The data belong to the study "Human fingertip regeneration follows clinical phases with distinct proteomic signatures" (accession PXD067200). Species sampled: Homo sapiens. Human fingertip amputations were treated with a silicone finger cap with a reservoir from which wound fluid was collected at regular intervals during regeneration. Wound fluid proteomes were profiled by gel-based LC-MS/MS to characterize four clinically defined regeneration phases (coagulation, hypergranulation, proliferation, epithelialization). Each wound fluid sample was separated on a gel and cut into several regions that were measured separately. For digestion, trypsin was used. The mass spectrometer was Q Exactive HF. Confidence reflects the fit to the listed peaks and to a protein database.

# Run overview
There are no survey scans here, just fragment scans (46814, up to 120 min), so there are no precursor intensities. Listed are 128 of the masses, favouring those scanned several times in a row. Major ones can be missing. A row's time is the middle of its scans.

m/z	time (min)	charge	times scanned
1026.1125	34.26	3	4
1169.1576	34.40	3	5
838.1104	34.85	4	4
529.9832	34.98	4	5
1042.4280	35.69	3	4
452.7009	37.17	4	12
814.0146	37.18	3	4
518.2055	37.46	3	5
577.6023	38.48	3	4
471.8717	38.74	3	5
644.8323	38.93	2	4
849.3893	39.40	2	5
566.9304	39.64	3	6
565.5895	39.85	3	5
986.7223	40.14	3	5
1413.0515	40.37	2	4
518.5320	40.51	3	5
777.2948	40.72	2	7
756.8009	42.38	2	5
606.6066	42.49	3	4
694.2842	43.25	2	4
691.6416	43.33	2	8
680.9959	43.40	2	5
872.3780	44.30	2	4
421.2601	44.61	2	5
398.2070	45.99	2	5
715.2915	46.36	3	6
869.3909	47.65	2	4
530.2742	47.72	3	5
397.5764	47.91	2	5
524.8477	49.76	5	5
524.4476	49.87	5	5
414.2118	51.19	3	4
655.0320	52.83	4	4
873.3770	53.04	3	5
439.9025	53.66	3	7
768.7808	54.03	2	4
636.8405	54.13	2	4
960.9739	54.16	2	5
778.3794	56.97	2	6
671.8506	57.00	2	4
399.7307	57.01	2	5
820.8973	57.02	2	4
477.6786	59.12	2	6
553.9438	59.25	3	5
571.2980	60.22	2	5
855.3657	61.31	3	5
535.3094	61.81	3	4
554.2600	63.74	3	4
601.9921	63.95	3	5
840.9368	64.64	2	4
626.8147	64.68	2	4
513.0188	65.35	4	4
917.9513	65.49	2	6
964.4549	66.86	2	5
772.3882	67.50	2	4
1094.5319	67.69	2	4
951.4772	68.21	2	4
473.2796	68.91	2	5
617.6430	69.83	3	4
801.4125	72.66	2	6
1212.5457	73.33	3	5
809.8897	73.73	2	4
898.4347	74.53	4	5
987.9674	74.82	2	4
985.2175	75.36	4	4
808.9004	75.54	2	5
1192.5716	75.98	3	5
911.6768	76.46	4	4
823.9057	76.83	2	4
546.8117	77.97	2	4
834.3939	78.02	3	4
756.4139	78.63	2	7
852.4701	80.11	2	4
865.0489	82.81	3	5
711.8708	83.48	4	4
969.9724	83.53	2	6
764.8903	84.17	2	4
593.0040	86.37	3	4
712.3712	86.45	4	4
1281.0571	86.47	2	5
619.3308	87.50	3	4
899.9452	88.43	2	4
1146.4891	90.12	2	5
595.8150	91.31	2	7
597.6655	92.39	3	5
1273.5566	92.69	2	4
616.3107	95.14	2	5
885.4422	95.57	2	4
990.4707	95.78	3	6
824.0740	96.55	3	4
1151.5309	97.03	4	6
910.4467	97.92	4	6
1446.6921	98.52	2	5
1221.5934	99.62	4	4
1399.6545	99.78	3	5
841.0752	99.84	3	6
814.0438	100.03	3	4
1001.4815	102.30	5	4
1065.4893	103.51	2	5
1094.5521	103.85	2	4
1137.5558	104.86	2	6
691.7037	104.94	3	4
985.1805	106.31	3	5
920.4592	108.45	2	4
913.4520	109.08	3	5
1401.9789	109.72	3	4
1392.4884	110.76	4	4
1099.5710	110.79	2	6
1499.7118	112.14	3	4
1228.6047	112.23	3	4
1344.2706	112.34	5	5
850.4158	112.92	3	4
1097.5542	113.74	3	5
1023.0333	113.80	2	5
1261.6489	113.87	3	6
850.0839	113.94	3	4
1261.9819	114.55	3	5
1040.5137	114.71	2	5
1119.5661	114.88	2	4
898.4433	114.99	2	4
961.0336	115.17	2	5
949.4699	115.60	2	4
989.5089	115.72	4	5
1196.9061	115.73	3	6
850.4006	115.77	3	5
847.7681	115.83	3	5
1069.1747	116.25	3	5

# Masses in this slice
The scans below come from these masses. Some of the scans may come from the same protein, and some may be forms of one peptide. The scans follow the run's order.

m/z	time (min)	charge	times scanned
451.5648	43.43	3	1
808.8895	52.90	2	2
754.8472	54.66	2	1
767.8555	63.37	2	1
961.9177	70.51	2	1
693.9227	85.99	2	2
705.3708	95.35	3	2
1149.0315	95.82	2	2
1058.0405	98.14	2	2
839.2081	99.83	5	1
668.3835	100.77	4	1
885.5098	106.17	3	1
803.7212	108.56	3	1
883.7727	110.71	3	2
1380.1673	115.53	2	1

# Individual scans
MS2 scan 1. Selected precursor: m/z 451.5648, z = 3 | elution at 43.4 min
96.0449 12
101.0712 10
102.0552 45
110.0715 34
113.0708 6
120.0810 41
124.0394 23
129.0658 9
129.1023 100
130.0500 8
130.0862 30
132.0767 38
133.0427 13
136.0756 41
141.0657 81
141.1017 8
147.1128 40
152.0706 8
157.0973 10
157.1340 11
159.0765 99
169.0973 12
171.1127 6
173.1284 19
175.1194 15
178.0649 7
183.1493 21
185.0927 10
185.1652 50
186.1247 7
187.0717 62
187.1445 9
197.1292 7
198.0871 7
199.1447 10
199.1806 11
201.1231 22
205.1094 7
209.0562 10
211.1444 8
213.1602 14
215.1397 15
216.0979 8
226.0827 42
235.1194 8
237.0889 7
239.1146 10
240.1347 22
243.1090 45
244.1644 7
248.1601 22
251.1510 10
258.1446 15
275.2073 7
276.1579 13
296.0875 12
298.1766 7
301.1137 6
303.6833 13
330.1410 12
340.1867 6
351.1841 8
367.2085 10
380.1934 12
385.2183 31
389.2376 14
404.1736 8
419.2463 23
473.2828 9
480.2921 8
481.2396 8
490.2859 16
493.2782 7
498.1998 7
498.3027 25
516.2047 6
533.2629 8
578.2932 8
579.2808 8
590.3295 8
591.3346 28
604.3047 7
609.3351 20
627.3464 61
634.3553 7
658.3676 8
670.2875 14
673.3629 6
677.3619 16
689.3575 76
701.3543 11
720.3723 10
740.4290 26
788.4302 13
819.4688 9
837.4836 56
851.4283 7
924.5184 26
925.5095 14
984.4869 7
Plausible peptides: no reliable match

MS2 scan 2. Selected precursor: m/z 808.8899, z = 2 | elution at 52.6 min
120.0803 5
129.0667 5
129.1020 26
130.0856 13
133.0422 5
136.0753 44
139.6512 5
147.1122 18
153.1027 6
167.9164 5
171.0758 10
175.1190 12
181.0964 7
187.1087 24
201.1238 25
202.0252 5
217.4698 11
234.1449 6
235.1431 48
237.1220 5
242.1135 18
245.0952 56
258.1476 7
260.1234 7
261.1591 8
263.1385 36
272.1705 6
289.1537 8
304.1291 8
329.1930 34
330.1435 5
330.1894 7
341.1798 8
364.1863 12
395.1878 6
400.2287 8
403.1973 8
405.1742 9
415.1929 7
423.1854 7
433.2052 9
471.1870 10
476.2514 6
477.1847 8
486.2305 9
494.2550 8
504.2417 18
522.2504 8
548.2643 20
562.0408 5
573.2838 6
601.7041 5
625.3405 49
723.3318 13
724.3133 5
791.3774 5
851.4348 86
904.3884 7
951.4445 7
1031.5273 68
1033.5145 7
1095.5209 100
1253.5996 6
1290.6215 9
Plausible peptides:
1. YVTSAPM(ox)PEPQAPGR: 0.99
Fragment ions: [(136.0753, "imm. Y"), (175.1190, "y1"), (201.1238, "internal-VT"), (235.1431, "a2"), (242.1135, "internal-TSA-H2O"), (245.0952, "internal-PM(ox)"), (260.1234, "internal-TSA"), (263.1385, "b2"), (329.1930, "y3"), (364.1863, "b3"), (400.2287, "y4"), (433.2052, "b4-H2O"), (471.1870, "internal-PM(ox)PE"), (504.2417, "b5-H2O"), (522.2504, "b5"), (548.2643, "y10 2+"), (625.3405, "y6"), (851.4348, "y8"), (1031.5273, "y10-CH4SO"), (1095.5209, "y10"), (1253.5996, "y12")]

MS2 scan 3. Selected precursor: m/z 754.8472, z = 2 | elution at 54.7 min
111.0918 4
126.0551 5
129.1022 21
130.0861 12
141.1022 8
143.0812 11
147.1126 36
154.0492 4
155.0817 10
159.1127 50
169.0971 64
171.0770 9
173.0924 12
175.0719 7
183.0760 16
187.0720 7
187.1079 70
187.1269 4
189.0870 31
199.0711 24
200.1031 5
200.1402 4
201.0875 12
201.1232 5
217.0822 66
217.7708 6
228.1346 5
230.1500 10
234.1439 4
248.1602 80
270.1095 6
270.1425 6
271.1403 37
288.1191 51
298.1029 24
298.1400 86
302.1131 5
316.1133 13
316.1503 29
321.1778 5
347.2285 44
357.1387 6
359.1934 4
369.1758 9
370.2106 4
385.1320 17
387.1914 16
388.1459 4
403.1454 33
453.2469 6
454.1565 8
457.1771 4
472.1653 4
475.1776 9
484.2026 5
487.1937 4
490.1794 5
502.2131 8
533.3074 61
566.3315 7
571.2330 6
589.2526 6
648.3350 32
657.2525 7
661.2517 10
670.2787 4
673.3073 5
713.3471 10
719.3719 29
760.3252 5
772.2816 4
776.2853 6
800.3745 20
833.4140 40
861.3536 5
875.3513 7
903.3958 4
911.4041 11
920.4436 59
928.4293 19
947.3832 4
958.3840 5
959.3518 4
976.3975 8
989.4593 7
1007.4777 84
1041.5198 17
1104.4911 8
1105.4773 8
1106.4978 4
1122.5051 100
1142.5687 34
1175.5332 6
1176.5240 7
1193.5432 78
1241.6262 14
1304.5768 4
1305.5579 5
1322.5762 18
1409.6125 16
Plausible peptides:
1. VSEADSSNADWVTK: 0.99
Fragment ions: [(129.1022, "y1-H2O"), (130.0861, "y1-NH3"), (147.1126, "y1"), (159.1127, "a2"), (169.0971, "b2-H2O"), (173.0924, "internal-EA-CO"), (175.0719, "internal-SS"), (183.0760, "internal-EA-H2O"), (187.0720, "internal-AD"), (187.1079, "b2"), (189.0870, "internal-SE-CO"), (199.0711, "internal-SE-H2O"), (201.0875, "internal-EA"), (201.1232, "internal-VT"), (217.0822, "internal-SE"), (230.1500, "y2-H2O"), (248.1602, "y2"), (270.1095, "internal-SEA-H2O"), (288.1191, "internal-SEA"), (298.1029, "internal-EAD-H2O"), (298.1400, "b3-H2O"), (302.1131, "internal-DW"), (316.1133, "internal-EAD"), (316.1503, "b3"), (347.2285, "y3"), (359.1934, "a4"), (369.1758, "b4-H2O"), (387.1914, "b4"), (388.1459, "internal-SNAD"), (403.1454, "internal-SEAD"), (484.2026, "b5-H2O"), (487.1937, "internal-NADW"), (502.2131, "b5"), (533.3074, "y4"), (571.2330, "b6-H2O"), (648.3350, "y5"), (719.3719, "y6"), (833.4140, "y7"), (861.3536, "b9"), (920.4436, "y8"), (959.3518, "b10-NH3"), (989.4593, "y9-H2O"), (1007.4777, "y9"), (1104.4911, "y10-H2O"), (1105.4773, "y10-NH3"), (1122.5051, "y10"), (1175.5332, "y11-H2O"), (1176.5240, "y11-NH3"), (1193.5432, "y11"), (1304.5768, "y12-H2O"), (1305.5579, "y12-NH3"), (1322.5762, "y12"), (1409.6125, "y13")]

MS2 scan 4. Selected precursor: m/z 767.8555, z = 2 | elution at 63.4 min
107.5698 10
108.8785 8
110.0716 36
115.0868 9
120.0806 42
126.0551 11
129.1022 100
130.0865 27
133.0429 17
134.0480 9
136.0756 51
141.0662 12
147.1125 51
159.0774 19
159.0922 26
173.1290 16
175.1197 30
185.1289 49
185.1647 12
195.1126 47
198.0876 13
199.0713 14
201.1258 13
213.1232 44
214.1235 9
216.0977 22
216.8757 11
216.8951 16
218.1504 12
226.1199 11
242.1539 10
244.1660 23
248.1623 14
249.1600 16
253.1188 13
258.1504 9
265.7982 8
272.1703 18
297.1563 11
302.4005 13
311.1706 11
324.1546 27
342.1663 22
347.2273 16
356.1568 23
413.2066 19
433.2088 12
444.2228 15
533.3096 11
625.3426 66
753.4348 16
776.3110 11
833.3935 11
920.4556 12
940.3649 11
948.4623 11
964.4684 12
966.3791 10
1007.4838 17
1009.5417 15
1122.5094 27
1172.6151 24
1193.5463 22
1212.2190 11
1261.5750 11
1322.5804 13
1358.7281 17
Compared with scan 3, this peptide measures about 26.02 Da heavier. Shared peaks include scan 3's y2, y3, y4, y8, y9, y10, y11 and y12. Shifted by that mass: scan 3's b2 to 213.1232, b3 to 342.1663, b4 to 413.2066.
Plausible peptides:
1. (+26)-VSEADSSNADWVTK: 0.85
2. other: 0.15
Fragment ions: [(129.1022, "y1-H2O"), (130.0865, "y1-NH3"), (147.1125, "y1"), (159.0922, "imm. W"), (185.1289, "a2"), (195.1126, "b2-H2O"), (213.1232, "b2"), (248.1623, "y2"), (324.1546, "b3-H2O"), (342.1663, "b3"), (347.2273, "y3"), (413.2066, "b4"), (533.3096, "y4"), (920.4556, "y8"), (1007.4838, "y9"), (1122.5094, "y10"), (1193.5463, "y11"), (1322.5804, "y12")]

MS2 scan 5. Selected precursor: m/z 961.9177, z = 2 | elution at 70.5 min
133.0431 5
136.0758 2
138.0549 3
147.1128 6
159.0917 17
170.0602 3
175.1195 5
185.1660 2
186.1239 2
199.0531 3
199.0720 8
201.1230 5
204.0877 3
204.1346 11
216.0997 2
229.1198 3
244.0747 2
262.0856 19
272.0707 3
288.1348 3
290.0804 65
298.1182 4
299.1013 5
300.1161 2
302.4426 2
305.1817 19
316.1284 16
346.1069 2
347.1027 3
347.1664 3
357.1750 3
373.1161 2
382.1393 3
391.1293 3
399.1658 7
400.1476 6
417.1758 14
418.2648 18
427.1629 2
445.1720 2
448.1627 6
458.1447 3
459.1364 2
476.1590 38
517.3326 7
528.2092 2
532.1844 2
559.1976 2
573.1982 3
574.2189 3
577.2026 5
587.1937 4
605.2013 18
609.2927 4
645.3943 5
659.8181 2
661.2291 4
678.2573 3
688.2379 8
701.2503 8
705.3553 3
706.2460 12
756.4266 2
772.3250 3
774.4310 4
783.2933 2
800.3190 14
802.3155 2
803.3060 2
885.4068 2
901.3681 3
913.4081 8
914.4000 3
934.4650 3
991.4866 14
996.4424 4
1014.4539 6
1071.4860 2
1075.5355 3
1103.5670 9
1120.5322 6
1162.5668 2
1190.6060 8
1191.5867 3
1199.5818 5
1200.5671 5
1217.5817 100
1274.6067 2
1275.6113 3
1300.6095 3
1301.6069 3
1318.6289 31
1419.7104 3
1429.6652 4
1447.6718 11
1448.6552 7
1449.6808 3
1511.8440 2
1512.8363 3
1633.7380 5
Plausible peptides:
1. C(cam)EWETPEGC(cam)EQVLTGK: 0.99
Fragment ions: [(133.0431, "a1"), (147.1128, "y1"), (159.0917, "imm. W"), (186.1239, "y2-H2O"), (204.1346, "y2"), (262.0856, "a2"), (272.0707, "b2-H2O"), (288.1348, "internal-EW-CO"), (290.0804, "b2"), (298.1182, "internal-EW-H2O"), (305.1817, "y3"), (316.1284, "internal-EW"), (347.1027, "internal-EGC(cam)"), (357.1750, "internal-EQV"), (399.1658, "internal-WET-H2O"), (417.1758, "internal-WET"), (418.2648, "y4"), (427.1629, "internal-EWE-H2O"), (445.1720, "internal-EWE"), (448.1627, "a3"), (458.1447, "b3-H2O"), (476.1590, "b3"), (517.3326, "y5"), (573.1982, "internal-PEGC(cam)E"), (577.2026, "a4"), (587.1937, "b4-H2O"), (605.2013, "b4"), (609.2927, "y11 2+"), (645.3943, "y6"), (659.8181, "y12 2+"), (678.2573, "a5"), (688.2379, "b5-H2O"), (701.2503, "internal-PEGC(cam)EQ"), (706.2460, "b5"), (756.4266, "y7-H2O"), (774.4310, "y7"), (803.3060, "b6"), (934.4650, "y8"), (991.4866, "y9"), (1120.5322, "y10"), (1199.5818, "y11-H2O"), (1217.5817, "y11"), (1300.6095, "y12-H2O"), (1301.6069, "y12-NH3"), (1318.6289, "y12"), (1429.6652, "y13-H2O"), (1447.6718, "y13"), (1633.7380, "y14")]

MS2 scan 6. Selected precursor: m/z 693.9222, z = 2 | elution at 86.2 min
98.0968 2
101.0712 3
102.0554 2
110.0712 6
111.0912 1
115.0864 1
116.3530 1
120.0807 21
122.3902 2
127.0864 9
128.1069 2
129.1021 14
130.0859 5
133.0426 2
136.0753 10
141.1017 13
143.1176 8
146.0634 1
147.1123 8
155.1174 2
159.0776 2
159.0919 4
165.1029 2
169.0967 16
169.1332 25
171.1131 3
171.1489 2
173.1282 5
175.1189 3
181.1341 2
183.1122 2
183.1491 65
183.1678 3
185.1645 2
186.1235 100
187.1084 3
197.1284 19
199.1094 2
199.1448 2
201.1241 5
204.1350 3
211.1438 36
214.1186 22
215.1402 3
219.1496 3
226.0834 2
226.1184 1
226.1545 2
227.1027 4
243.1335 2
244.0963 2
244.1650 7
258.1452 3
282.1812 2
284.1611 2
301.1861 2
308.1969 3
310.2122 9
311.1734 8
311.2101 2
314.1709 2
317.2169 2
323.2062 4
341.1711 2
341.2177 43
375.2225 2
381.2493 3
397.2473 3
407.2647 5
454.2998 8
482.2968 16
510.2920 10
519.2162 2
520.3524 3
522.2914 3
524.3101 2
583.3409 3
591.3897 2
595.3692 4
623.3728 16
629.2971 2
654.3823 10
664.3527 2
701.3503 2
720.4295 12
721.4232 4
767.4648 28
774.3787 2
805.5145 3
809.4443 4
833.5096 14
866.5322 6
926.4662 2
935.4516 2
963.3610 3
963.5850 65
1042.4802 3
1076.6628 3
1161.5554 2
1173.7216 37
Plausible peptides:
1. NVPLPVIAELPPK: 0.99
Fragment ions: [(102.0554, "imm. E"), (129.1021, "y1-H2O"), (130.0859, "y1-NH3"), (147.1123, "y1"), (169.1332, "internal-VP-CO"), (183.1491, "internal-PL-CO"), (186.1235, "a2"), (197.1284, "internal-VP"), (211.1438, "internal-PL"), (214.1186, "b2"), (215.1402, "internal-EL-CO"), (226.1545, "y2-H2O"), (243.1335, "internal-EL"), (244.1650, "y2"), (308.1969, "internal-PLP"), (310.2122, "internal-VPL"), (311.1734, "b3"), (314.1709, "internal-IAE"), (323.2062, "y3-H2O"), (341.2177, "y3"), (381.2493, "internal-PVIA"), (407.2647, "internal-VPLP"), (454.2998, "y4"), (482.2968, "y9 2+"), (510.2920, "internal-PVIAE"), (583.3409, "y5"), (623.3728, "internal-PVIAEL"), (654.3823, "y6"), (767.4648, "y7"), (866.5322, "y8"), (963.5850, "y9"), (1076.6628, "y10"), (1173.7216, "y11")]

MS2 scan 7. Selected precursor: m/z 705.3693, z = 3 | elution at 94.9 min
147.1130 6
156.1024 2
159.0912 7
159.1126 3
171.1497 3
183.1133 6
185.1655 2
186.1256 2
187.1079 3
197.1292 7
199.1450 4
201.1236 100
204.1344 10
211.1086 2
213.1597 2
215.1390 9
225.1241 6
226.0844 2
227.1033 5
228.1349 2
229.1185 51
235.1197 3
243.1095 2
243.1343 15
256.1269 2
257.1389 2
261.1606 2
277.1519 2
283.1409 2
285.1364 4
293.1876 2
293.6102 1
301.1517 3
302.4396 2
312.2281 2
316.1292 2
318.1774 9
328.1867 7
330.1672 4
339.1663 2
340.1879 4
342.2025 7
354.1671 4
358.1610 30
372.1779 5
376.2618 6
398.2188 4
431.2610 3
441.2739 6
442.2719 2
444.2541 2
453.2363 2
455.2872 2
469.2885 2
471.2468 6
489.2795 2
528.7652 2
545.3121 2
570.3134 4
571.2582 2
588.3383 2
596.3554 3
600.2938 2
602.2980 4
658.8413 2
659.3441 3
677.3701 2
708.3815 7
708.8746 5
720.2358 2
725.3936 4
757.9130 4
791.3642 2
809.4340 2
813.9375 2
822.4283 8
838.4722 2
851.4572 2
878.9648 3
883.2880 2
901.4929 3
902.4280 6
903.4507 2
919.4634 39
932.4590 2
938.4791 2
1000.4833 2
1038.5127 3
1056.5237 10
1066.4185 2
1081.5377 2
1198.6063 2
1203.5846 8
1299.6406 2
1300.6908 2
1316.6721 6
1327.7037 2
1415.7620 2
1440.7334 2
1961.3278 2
Plausible peptides:
1. DLEIEVVLFHPNYNINGK: 0.99
Fragment ions: [(147.1130, "y1"), (171.1497, "internal-VV-CO"), (185.1655, "internal-VL-CO"), (186.1256, "y2-H2O"), (187.1079, "y2-NH3"), (199.1450, "internal-VV"), (201.1236, "a2"), (204.1344, "y2"), (211.1086, "b2-H2O"), (213.1597, "internal-VL"), (215.1390, "internal-LE-CO"), (225.1241, "internal-LE-H2O"), (228.1349, "internal-NI"), (229.1185, "b2"), (235.1197, "internal-HP"), (243.1343, "internal-LE"), (257.1389, "internal-FH-CO"), (261.1606, "internal-LF"), (285.1364, "internal-FH"), (301.1517, "y3-NH3"), (312.2281, "internal-VVL"), (318.1774, "y3"), (328.1867, "internal-EVV"), (330.1672, "a3"), (342.2025, "internal-IEV"), (354.1671, "internal-EIE-H2O"), (358.1610, "b3"), (372.1779, "internal-EIE"), (398.2188, "internal-LFH"), (431.2610, "y4"), (441.2739, "internal-IEVV"), (453.2363, "b4-H2O"), (471.2468, "b4"), (528.7652, "y9 2+"), (545.3121, "y5"), (600.2938, "b5"), (602.2980, "y10 2+"), (658.8413, "y11 2+"), (659.3441, "y11 2+ M+1"), (757.9130, "y13 2+"), (822.4283, "y14 2+"), (878.9648, "y15 2+"), (902.4280, "y8-NH3"), (919.4634, "y8"), (1056.5237, "y9"), (1203.5846, "y10"), (1299.6406, "y11-NH3"), (1316.6721, "y11"), (1415.7620, "y12")]

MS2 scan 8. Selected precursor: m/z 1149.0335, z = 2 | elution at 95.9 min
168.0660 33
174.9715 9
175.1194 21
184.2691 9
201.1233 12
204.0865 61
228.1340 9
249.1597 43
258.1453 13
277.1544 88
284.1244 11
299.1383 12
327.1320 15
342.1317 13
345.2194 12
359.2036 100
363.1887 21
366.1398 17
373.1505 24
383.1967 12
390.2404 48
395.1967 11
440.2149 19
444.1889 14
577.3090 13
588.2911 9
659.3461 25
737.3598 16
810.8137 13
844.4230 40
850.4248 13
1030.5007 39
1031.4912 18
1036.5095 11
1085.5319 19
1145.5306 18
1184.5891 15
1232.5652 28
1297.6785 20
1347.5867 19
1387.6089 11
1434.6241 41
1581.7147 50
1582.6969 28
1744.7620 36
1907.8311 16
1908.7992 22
Plausible peptides:
1. YLLYYYSDSDK(ac)GQGSGVPSR: 0.35
2. other: 0.65
Fragment ions: [(175.1194, "y1"), (228.1340, "internal-K(ac)G"), (249.1597, "a2"), (277.1544, "b2"), (299.1383, "internal-YY-CO"), (327.1320, "internal-YY"), (359.2036, "y3"), (390.2404, "b3"), (440.2149, "internal-LYY"), (659.3461, "y7"), (844.4230, "y9"), (1581.7147, "y15"), (1744.7620, "y16"), (1907.8311, "y17")]

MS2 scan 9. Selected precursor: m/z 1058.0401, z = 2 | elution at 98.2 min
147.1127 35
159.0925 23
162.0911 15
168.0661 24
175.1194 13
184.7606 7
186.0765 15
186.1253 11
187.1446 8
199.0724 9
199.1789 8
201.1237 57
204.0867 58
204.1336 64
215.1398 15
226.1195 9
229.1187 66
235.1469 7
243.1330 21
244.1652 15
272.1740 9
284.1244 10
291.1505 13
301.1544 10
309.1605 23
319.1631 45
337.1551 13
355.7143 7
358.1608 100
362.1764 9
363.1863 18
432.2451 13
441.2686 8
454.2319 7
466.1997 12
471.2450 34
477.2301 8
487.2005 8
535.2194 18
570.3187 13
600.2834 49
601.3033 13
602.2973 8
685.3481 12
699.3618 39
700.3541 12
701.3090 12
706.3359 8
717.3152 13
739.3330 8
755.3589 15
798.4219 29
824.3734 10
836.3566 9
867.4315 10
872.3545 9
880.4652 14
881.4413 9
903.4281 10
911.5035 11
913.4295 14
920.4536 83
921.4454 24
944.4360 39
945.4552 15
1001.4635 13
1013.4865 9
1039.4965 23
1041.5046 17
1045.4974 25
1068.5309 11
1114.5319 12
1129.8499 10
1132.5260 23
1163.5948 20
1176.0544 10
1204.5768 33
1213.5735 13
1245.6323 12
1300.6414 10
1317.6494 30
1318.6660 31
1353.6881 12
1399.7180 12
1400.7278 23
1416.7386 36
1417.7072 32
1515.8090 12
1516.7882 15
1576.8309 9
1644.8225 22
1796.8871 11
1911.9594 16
Against scan 7, this peptide measures about 0.98 Da heavier. The peaks in common include that scan's b2, b3, b4, b5, y1 and y2. Shifted by that mass: that scan's y3 to 319.1631, y4 to 432.2451, y8 to 920.4536, y10 to 1204.5768, y11 to 1317.6494.
Plausible peptides:
1. DLEIEVVLFHPNYNIN(deam)GK: 0.99
Fragment ions: [(147.1127, "y1"), (186.1253, "y2-H2O"), (201.1237, "a2"), (204.1336, "y2"), (215.1398, "internal-LE-CO"), (229.1187, "b2"), (243.1330, "internal-LE"), (319.1631, "y3"), (358.1608, "b3"), (432.2451, "y4"), (441.2686, "internal-IEVV"), (471.2450, "b4"), (600.2834, "b5"), (602.2973, "internal-PNYNI"), (699.3618, "b6"), (700.3541, "y12-NH3 2+"), (717.3152, "internal-PNYNIN(deam)"), (798.4219, "b7"), (903.4281, "y8-NH3"), (911.5035, "b8"), (920.4536, "y8"), (1204.5768, "y10"), (1300.6414, "y11-NH3"), (1317.6494, "y11"), (1399.7180, "y12-NH3"), (1416.7386, "y12"), (1515.8090, "y13"), (1644.8225, "y14"), (1796.8871, "b15"), (1911.9594, "b16")]

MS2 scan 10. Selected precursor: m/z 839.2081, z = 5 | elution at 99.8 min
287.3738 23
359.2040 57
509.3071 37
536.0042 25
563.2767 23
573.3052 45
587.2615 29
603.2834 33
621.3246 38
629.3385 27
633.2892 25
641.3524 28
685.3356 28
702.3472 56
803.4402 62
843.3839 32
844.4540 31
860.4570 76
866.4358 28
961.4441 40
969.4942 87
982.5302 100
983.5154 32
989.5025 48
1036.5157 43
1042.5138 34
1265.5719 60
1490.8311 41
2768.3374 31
Plausible peptides:
1. VC(cam)SLLEPLGLQC(cam)TFIN(deam)DFFTYHIRHGEVHC(cam)GTNVR isolated at M+1: 0.35
2. VC(cam)SLLEPLGLQC(cam)TFINDFFTYHIRHGEVHC(cam)GTNVR isolated at M+2: 0.20
3. VC(cam)SLLEPLGLQ(deam)C(cam)TFINDFFTYHIRHGEVHC(cam)GTNVR isolated at M+1: 0.05
4. other: 0.40
Fragment ions, taking the likeliest candidate: [(509.3071, "internal-PLGLQ"), (573.3052, "b5"), (633.2892, "y11 2+"), (702.3472, "b6"), (843.3839, "y7"), (969.4942, "b9"), (1265.5719, "y11")]

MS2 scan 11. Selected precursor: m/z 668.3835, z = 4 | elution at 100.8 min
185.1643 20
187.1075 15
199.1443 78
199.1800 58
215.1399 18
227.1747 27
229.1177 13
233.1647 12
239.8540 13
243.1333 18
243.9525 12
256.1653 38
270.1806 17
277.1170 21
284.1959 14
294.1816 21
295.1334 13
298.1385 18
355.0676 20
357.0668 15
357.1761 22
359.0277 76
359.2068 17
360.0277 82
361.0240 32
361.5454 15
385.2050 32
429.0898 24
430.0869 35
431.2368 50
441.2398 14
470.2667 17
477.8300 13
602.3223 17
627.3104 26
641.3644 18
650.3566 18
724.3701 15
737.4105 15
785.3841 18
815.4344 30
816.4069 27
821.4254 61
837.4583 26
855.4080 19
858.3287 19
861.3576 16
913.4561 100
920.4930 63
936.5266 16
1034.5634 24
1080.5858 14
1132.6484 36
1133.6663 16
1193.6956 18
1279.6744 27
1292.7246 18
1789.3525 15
Plausible peptides:
1. VVGLIQDLKPNTIM(ox)VLVNYIHFK: 0.90
Fragment ions: [(199.1443, "b2"), (256.1653, "b3"), (270.1806, "internal-VGL"), (284.1959, "internal-GLI"), (294.1816, "y2"), (357.1761, "internal-IQD"), (431.2368, "y3"), (821.4254, "y6"), (920.4930, "y7"), (1132.6484, "y9"), (1279.6744, "y10")]

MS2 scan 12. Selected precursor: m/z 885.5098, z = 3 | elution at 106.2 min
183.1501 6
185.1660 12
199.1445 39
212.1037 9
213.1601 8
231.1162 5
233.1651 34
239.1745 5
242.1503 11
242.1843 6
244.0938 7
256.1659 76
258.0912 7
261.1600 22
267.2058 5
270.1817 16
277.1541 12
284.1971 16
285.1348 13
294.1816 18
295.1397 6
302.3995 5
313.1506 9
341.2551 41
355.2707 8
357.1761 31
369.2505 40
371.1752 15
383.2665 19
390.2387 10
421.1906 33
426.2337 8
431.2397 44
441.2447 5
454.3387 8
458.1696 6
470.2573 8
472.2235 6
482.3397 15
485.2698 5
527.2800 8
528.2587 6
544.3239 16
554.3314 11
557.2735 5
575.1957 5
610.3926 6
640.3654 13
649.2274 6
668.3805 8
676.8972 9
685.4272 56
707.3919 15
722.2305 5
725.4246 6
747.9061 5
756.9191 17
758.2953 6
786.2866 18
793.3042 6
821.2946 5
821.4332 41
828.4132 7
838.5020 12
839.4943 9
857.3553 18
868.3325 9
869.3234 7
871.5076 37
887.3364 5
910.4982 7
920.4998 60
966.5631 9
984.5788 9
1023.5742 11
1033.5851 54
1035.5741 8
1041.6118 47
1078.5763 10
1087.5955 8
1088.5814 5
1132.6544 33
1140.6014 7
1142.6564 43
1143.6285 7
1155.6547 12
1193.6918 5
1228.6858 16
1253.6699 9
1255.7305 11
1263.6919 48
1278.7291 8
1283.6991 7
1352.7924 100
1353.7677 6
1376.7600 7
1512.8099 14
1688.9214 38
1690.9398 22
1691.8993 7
Against scan 11, this peptide measures about 16.00 Da lighter. The peaks in common include scan 11's b2, b3, y2, y3, y6, y7 and y9. Shifted by that mass: scan 11's y10 to 1263.6919.
Plausible peptides:
1. VVGLIQDLKPNTIMVLVNYIHFK: 0.99
Fragment ions: [(199.1445, "b2"), (256.1659, "b3"), (270.1817, "internal-VGL"), (277.1541, "y2-NH3"), (284.1971, "internal-GLI"), (294.1816, "y2"), (295.1397, "internal-PNT-H2O"), (313.1506, "internal-PNT"), (341.2551, "a4"), (357.1761, "internal-IQD"), (369.2505, "b4"), (383.2665, "internal-VGLI"), (426.2337, "internal-PNTI"), (431.2397, "y3"), (441.2447, "internal-KPNT"), (454.3387, "a5"), (482.3397, "b5"), (485.2698, "internal-QDLK"), (528.2587, "internal-NYIH"), (544.3239, "y4"), (557.2735, "internal-PNTIM"), (610.3926, "b6"), (707.3919, "y5"), (725.4246, "b7"), (821.4332, "y6"), (838.5020, "b8"), (920.4998, "y7"), (1033.5851, "y8"), (1078.5763, "y18-NH3 2+"), (1132.6544, "y9"), (1143.6285, "y19 2+"), (1228.6858, "y21 2+"), (1263.6919, "y10"), (1278.7291, "b12"), (1688.9214, "y14")]

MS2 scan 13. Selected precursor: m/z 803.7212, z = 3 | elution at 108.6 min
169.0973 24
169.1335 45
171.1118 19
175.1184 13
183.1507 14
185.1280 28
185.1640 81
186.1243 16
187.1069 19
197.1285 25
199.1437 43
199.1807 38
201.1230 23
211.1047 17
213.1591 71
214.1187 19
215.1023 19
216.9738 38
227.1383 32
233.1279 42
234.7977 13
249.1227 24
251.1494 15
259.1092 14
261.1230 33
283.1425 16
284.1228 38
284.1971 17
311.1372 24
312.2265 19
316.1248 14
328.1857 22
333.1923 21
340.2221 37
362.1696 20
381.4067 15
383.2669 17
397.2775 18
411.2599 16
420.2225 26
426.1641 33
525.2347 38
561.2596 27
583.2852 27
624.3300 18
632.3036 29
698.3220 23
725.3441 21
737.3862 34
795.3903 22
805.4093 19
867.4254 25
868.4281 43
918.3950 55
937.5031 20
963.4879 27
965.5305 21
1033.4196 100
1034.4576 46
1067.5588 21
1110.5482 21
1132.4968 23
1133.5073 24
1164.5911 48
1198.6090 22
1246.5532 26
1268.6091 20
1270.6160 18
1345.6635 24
Plausible peptides:
1. LVDFYVMPVVNVDGYDYSWK: 0.99
Fragment ions: [(185.1640, "a2"), (213.1591, "b2"), (283.1425, "y4-H2O 2+"), (328.1857, "b3"), (333.1923, "y2"), (362.1696, "internal-VDF"), (420.2225, "y3"), (426.1641, "internal-DFY"), (525.2347, "internal-VDFY"), (583.2852, "y4"), (624.3300, "internal-PVVNVD"), (698.3220, "y5"), (737.3862, "b6"), (868.4281, "b7"), (918.3950, "y7"), (1033.4196, "y8"), (1132.4968, "y9"), (1133.5073, "y9 M+1"), (1246.5532, "y10")]

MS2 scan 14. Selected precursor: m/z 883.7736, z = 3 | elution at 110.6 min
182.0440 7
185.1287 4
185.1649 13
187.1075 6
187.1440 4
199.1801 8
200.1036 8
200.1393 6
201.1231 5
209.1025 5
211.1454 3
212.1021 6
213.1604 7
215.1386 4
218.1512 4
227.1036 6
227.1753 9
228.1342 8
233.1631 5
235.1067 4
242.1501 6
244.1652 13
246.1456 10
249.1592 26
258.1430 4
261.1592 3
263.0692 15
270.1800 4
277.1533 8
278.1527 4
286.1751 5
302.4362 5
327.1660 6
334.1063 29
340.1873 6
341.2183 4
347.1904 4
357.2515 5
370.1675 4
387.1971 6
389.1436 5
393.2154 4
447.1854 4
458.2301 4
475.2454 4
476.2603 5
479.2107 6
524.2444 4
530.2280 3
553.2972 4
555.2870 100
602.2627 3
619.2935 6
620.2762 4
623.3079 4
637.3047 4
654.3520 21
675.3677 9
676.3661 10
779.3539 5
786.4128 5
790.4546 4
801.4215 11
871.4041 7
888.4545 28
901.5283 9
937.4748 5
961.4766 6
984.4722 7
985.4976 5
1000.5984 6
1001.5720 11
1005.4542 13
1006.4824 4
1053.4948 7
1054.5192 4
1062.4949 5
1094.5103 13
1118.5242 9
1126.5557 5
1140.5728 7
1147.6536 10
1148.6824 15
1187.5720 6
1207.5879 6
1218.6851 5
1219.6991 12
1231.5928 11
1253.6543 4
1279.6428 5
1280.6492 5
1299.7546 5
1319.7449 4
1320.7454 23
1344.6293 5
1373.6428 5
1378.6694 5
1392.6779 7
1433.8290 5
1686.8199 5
Plausible peptides:
1. LYSDWLSVGHVDEFLSFVPAPDR: 0.90
Fragment ions: [(249.1592, "a2"), (277.1533, "b2"), (370.1675, "y3-NH3"), (387.1971, "y3"), (389.1436, "internal-SDW"), (458.2301, "y4"), (479.2107, "b4"), (555.2870, "y5"), (654.3520, "y6"), (801.4215, "y7"), (888.4545, "y8"), (1392.6779, "y12")]
Probably mixed in: DM(ox)ALTAFVLISLQEAK/2 at m/z 883.47, with y2 218.1512, b2 263.0692, b3 334.1063, y3 347.1904, b4 447.1854, y4 475.2454, y6 675.3677, y8 901.5283, y9 1000.5984, y12 1319.7449

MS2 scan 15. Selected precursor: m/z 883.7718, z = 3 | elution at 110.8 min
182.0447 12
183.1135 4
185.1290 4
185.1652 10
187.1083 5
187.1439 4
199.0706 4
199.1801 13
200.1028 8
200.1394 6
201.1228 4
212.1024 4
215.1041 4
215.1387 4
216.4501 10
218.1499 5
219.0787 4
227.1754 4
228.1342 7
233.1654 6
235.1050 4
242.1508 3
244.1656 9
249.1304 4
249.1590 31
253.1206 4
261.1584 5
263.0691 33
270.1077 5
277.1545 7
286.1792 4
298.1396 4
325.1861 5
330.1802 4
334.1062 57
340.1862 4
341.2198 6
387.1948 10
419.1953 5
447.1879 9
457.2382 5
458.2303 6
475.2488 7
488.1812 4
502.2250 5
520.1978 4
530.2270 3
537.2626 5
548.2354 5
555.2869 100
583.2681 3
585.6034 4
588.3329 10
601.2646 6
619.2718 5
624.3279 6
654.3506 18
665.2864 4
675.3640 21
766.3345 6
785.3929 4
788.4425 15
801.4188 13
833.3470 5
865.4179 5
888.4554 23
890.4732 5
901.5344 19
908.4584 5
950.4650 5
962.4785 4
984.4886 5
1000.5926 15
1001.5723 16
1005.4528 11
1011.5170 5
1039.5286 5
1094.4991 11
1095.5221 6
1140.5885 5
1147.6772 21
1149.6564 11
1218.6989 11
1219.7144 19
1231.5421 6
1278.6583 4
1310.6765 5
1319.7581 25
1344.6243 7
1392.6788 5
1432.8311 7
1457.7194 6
The same precursor as scan 14 and at about the same time. Recurring here: that scan's b2, y3, y4, y5, y6, y7, y8 and y12.
Plausible peptides:
1. LYSDWLSVGHVDEFLSFVPAPDR: 0.90
Fragment ions: [(249.1590, "a2"), (277.1545, "b2"), (387.1948, "y3"), (458.2303, "y4"), (502.2250, "internal-SDWL"), (555.2869, "y5"), (654.3506, "y6"), (665.2864, "b5"), (801.4188, "y7"), (865.4179, "b7"), (888.4554, "y8"), (984.4886, "y18-NH3 2+"), (1392.6788, "y12")]
Probably mixed in: DM(ox)ALTAFVLISLQEAK/2 at m/z 883.47, with y2 218.1499, b2 263.0691, b3 334.1062, b4 447.1879, y4 475.2488, b5 548.2354, y5 588.3329, b6 619.2718, y6 675.3640, b7 766.3345, y7 788.4425, y8 901.5344, y9 1000.5926, y11 1218.6989, y12 1319.7581, y13 1432.8311

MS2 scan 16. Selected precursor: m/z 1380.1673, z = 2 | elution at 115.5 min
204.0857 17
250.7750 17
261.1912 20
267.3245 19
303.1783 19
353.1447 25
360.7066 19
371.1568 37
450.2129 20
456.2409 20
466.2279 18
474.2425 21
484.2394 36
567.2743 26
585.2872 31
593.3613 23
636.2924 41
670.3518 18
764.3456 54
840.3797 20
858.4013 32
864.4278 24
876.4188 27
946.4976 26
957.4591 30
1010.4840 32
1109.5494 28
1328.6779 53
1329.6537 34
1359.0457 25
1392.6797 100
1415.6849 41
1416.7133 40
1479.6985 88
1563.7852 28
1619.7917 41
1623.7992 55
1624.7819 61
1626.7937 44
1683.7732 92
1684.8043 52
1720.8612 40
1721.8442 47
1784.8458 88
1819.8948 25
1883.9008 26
Plausible peptides:
1. ESATITC(cam)LVTGFSPADVFVQWM(ox)QR: 0.99
Fragment ions: [(303.1783, "y2"), (371.1568, "b4-H2O"), (450.2129, "y3"), (484.2394, "b5-H2O"), (585.2872, "b6-H2O"), (636.2924, "y4"), (764.3456, "y5"), (858.4013, "b8-H2O"), (876.4188, "b8"), (957.4591, "b9-H2O"), (1010.4840, "y7"), (1109.5494, "y8"), (1328.6779, "y11-CH4SO"), (1392.6797, "y11"), (1479.6985, "y12"), (1619.7917, "y14-CH4SO"), (1626.7937, "y13"), (1683.7732, "y14"), (1784.8458, "y15"), (1883.9008, "y16")]

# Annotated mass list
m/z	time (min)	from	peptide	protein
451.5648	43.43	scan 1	not assigned	-
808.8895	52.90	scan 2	YVTSAPM(ox)PEPQAPGR	IGHM (or a close relative)
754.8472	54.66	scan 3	VSEADSSNADWVTK	CFB
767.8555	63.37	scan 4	(+26)-VSEADSSNADWVTK	CFB
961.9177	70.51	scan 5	C(cam)EWETPEGC(cam)EQVLTGK	C4BPA
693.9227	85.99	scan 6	NVPLPVIAELPPK	IGHM (or a close relative)
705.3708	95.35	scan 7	DLEIEVVLFHPNYNINGK	CFB
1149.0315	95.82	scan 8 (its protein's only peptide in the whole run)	YLLYYYSDSDK(ac)GQGSGVPSR (only a guess)	IGLV5-37, if the peptide is right (rests on one peptide)
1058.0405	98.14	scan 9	DLEIEVVLFHPNYNIN(deam)GK	CFB
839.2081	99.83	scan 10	VC(cam)SLLEPLGLQC(cam)TFIN(deam)DFFTYHIRHGEVHC(cam)GTNVR isolated at M+1 (only a guess)	PADI4, if the peptide is right
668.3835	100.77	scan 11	VVGLIQDLKPNTIM(ox)VLVNYIHFK	SERPINA7
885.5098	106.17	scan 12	VVGLIQDLKPNTIMVLVNYIHFK	SERPINA7
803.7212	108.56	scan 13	LVDFYVMPVVNVDGYDYSWK	CPB2
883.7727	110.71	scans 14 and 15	LYSDWLSVGHVDEFLSFVPAPDR	PADI4
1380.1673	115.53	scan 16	ESATITC(cam)LVTGFSPADVFVQWM(ox)QR	IGHM (or a close relative)

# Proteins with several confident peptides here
- Scans 2, 6 and 16: 3 peptides of Immunoglobulin heavy constant mu (IGHM, P01871). These scans cover residues 100-112, 345-368 and 377-391 of its 474 residues. Each could also come from a close relative.
- Scans 3, 4, 7 and 9: 2 peptides of Complement factor B (CFB, P00751). These scans cover residues 324-337 and 547-564 of its 764 residues.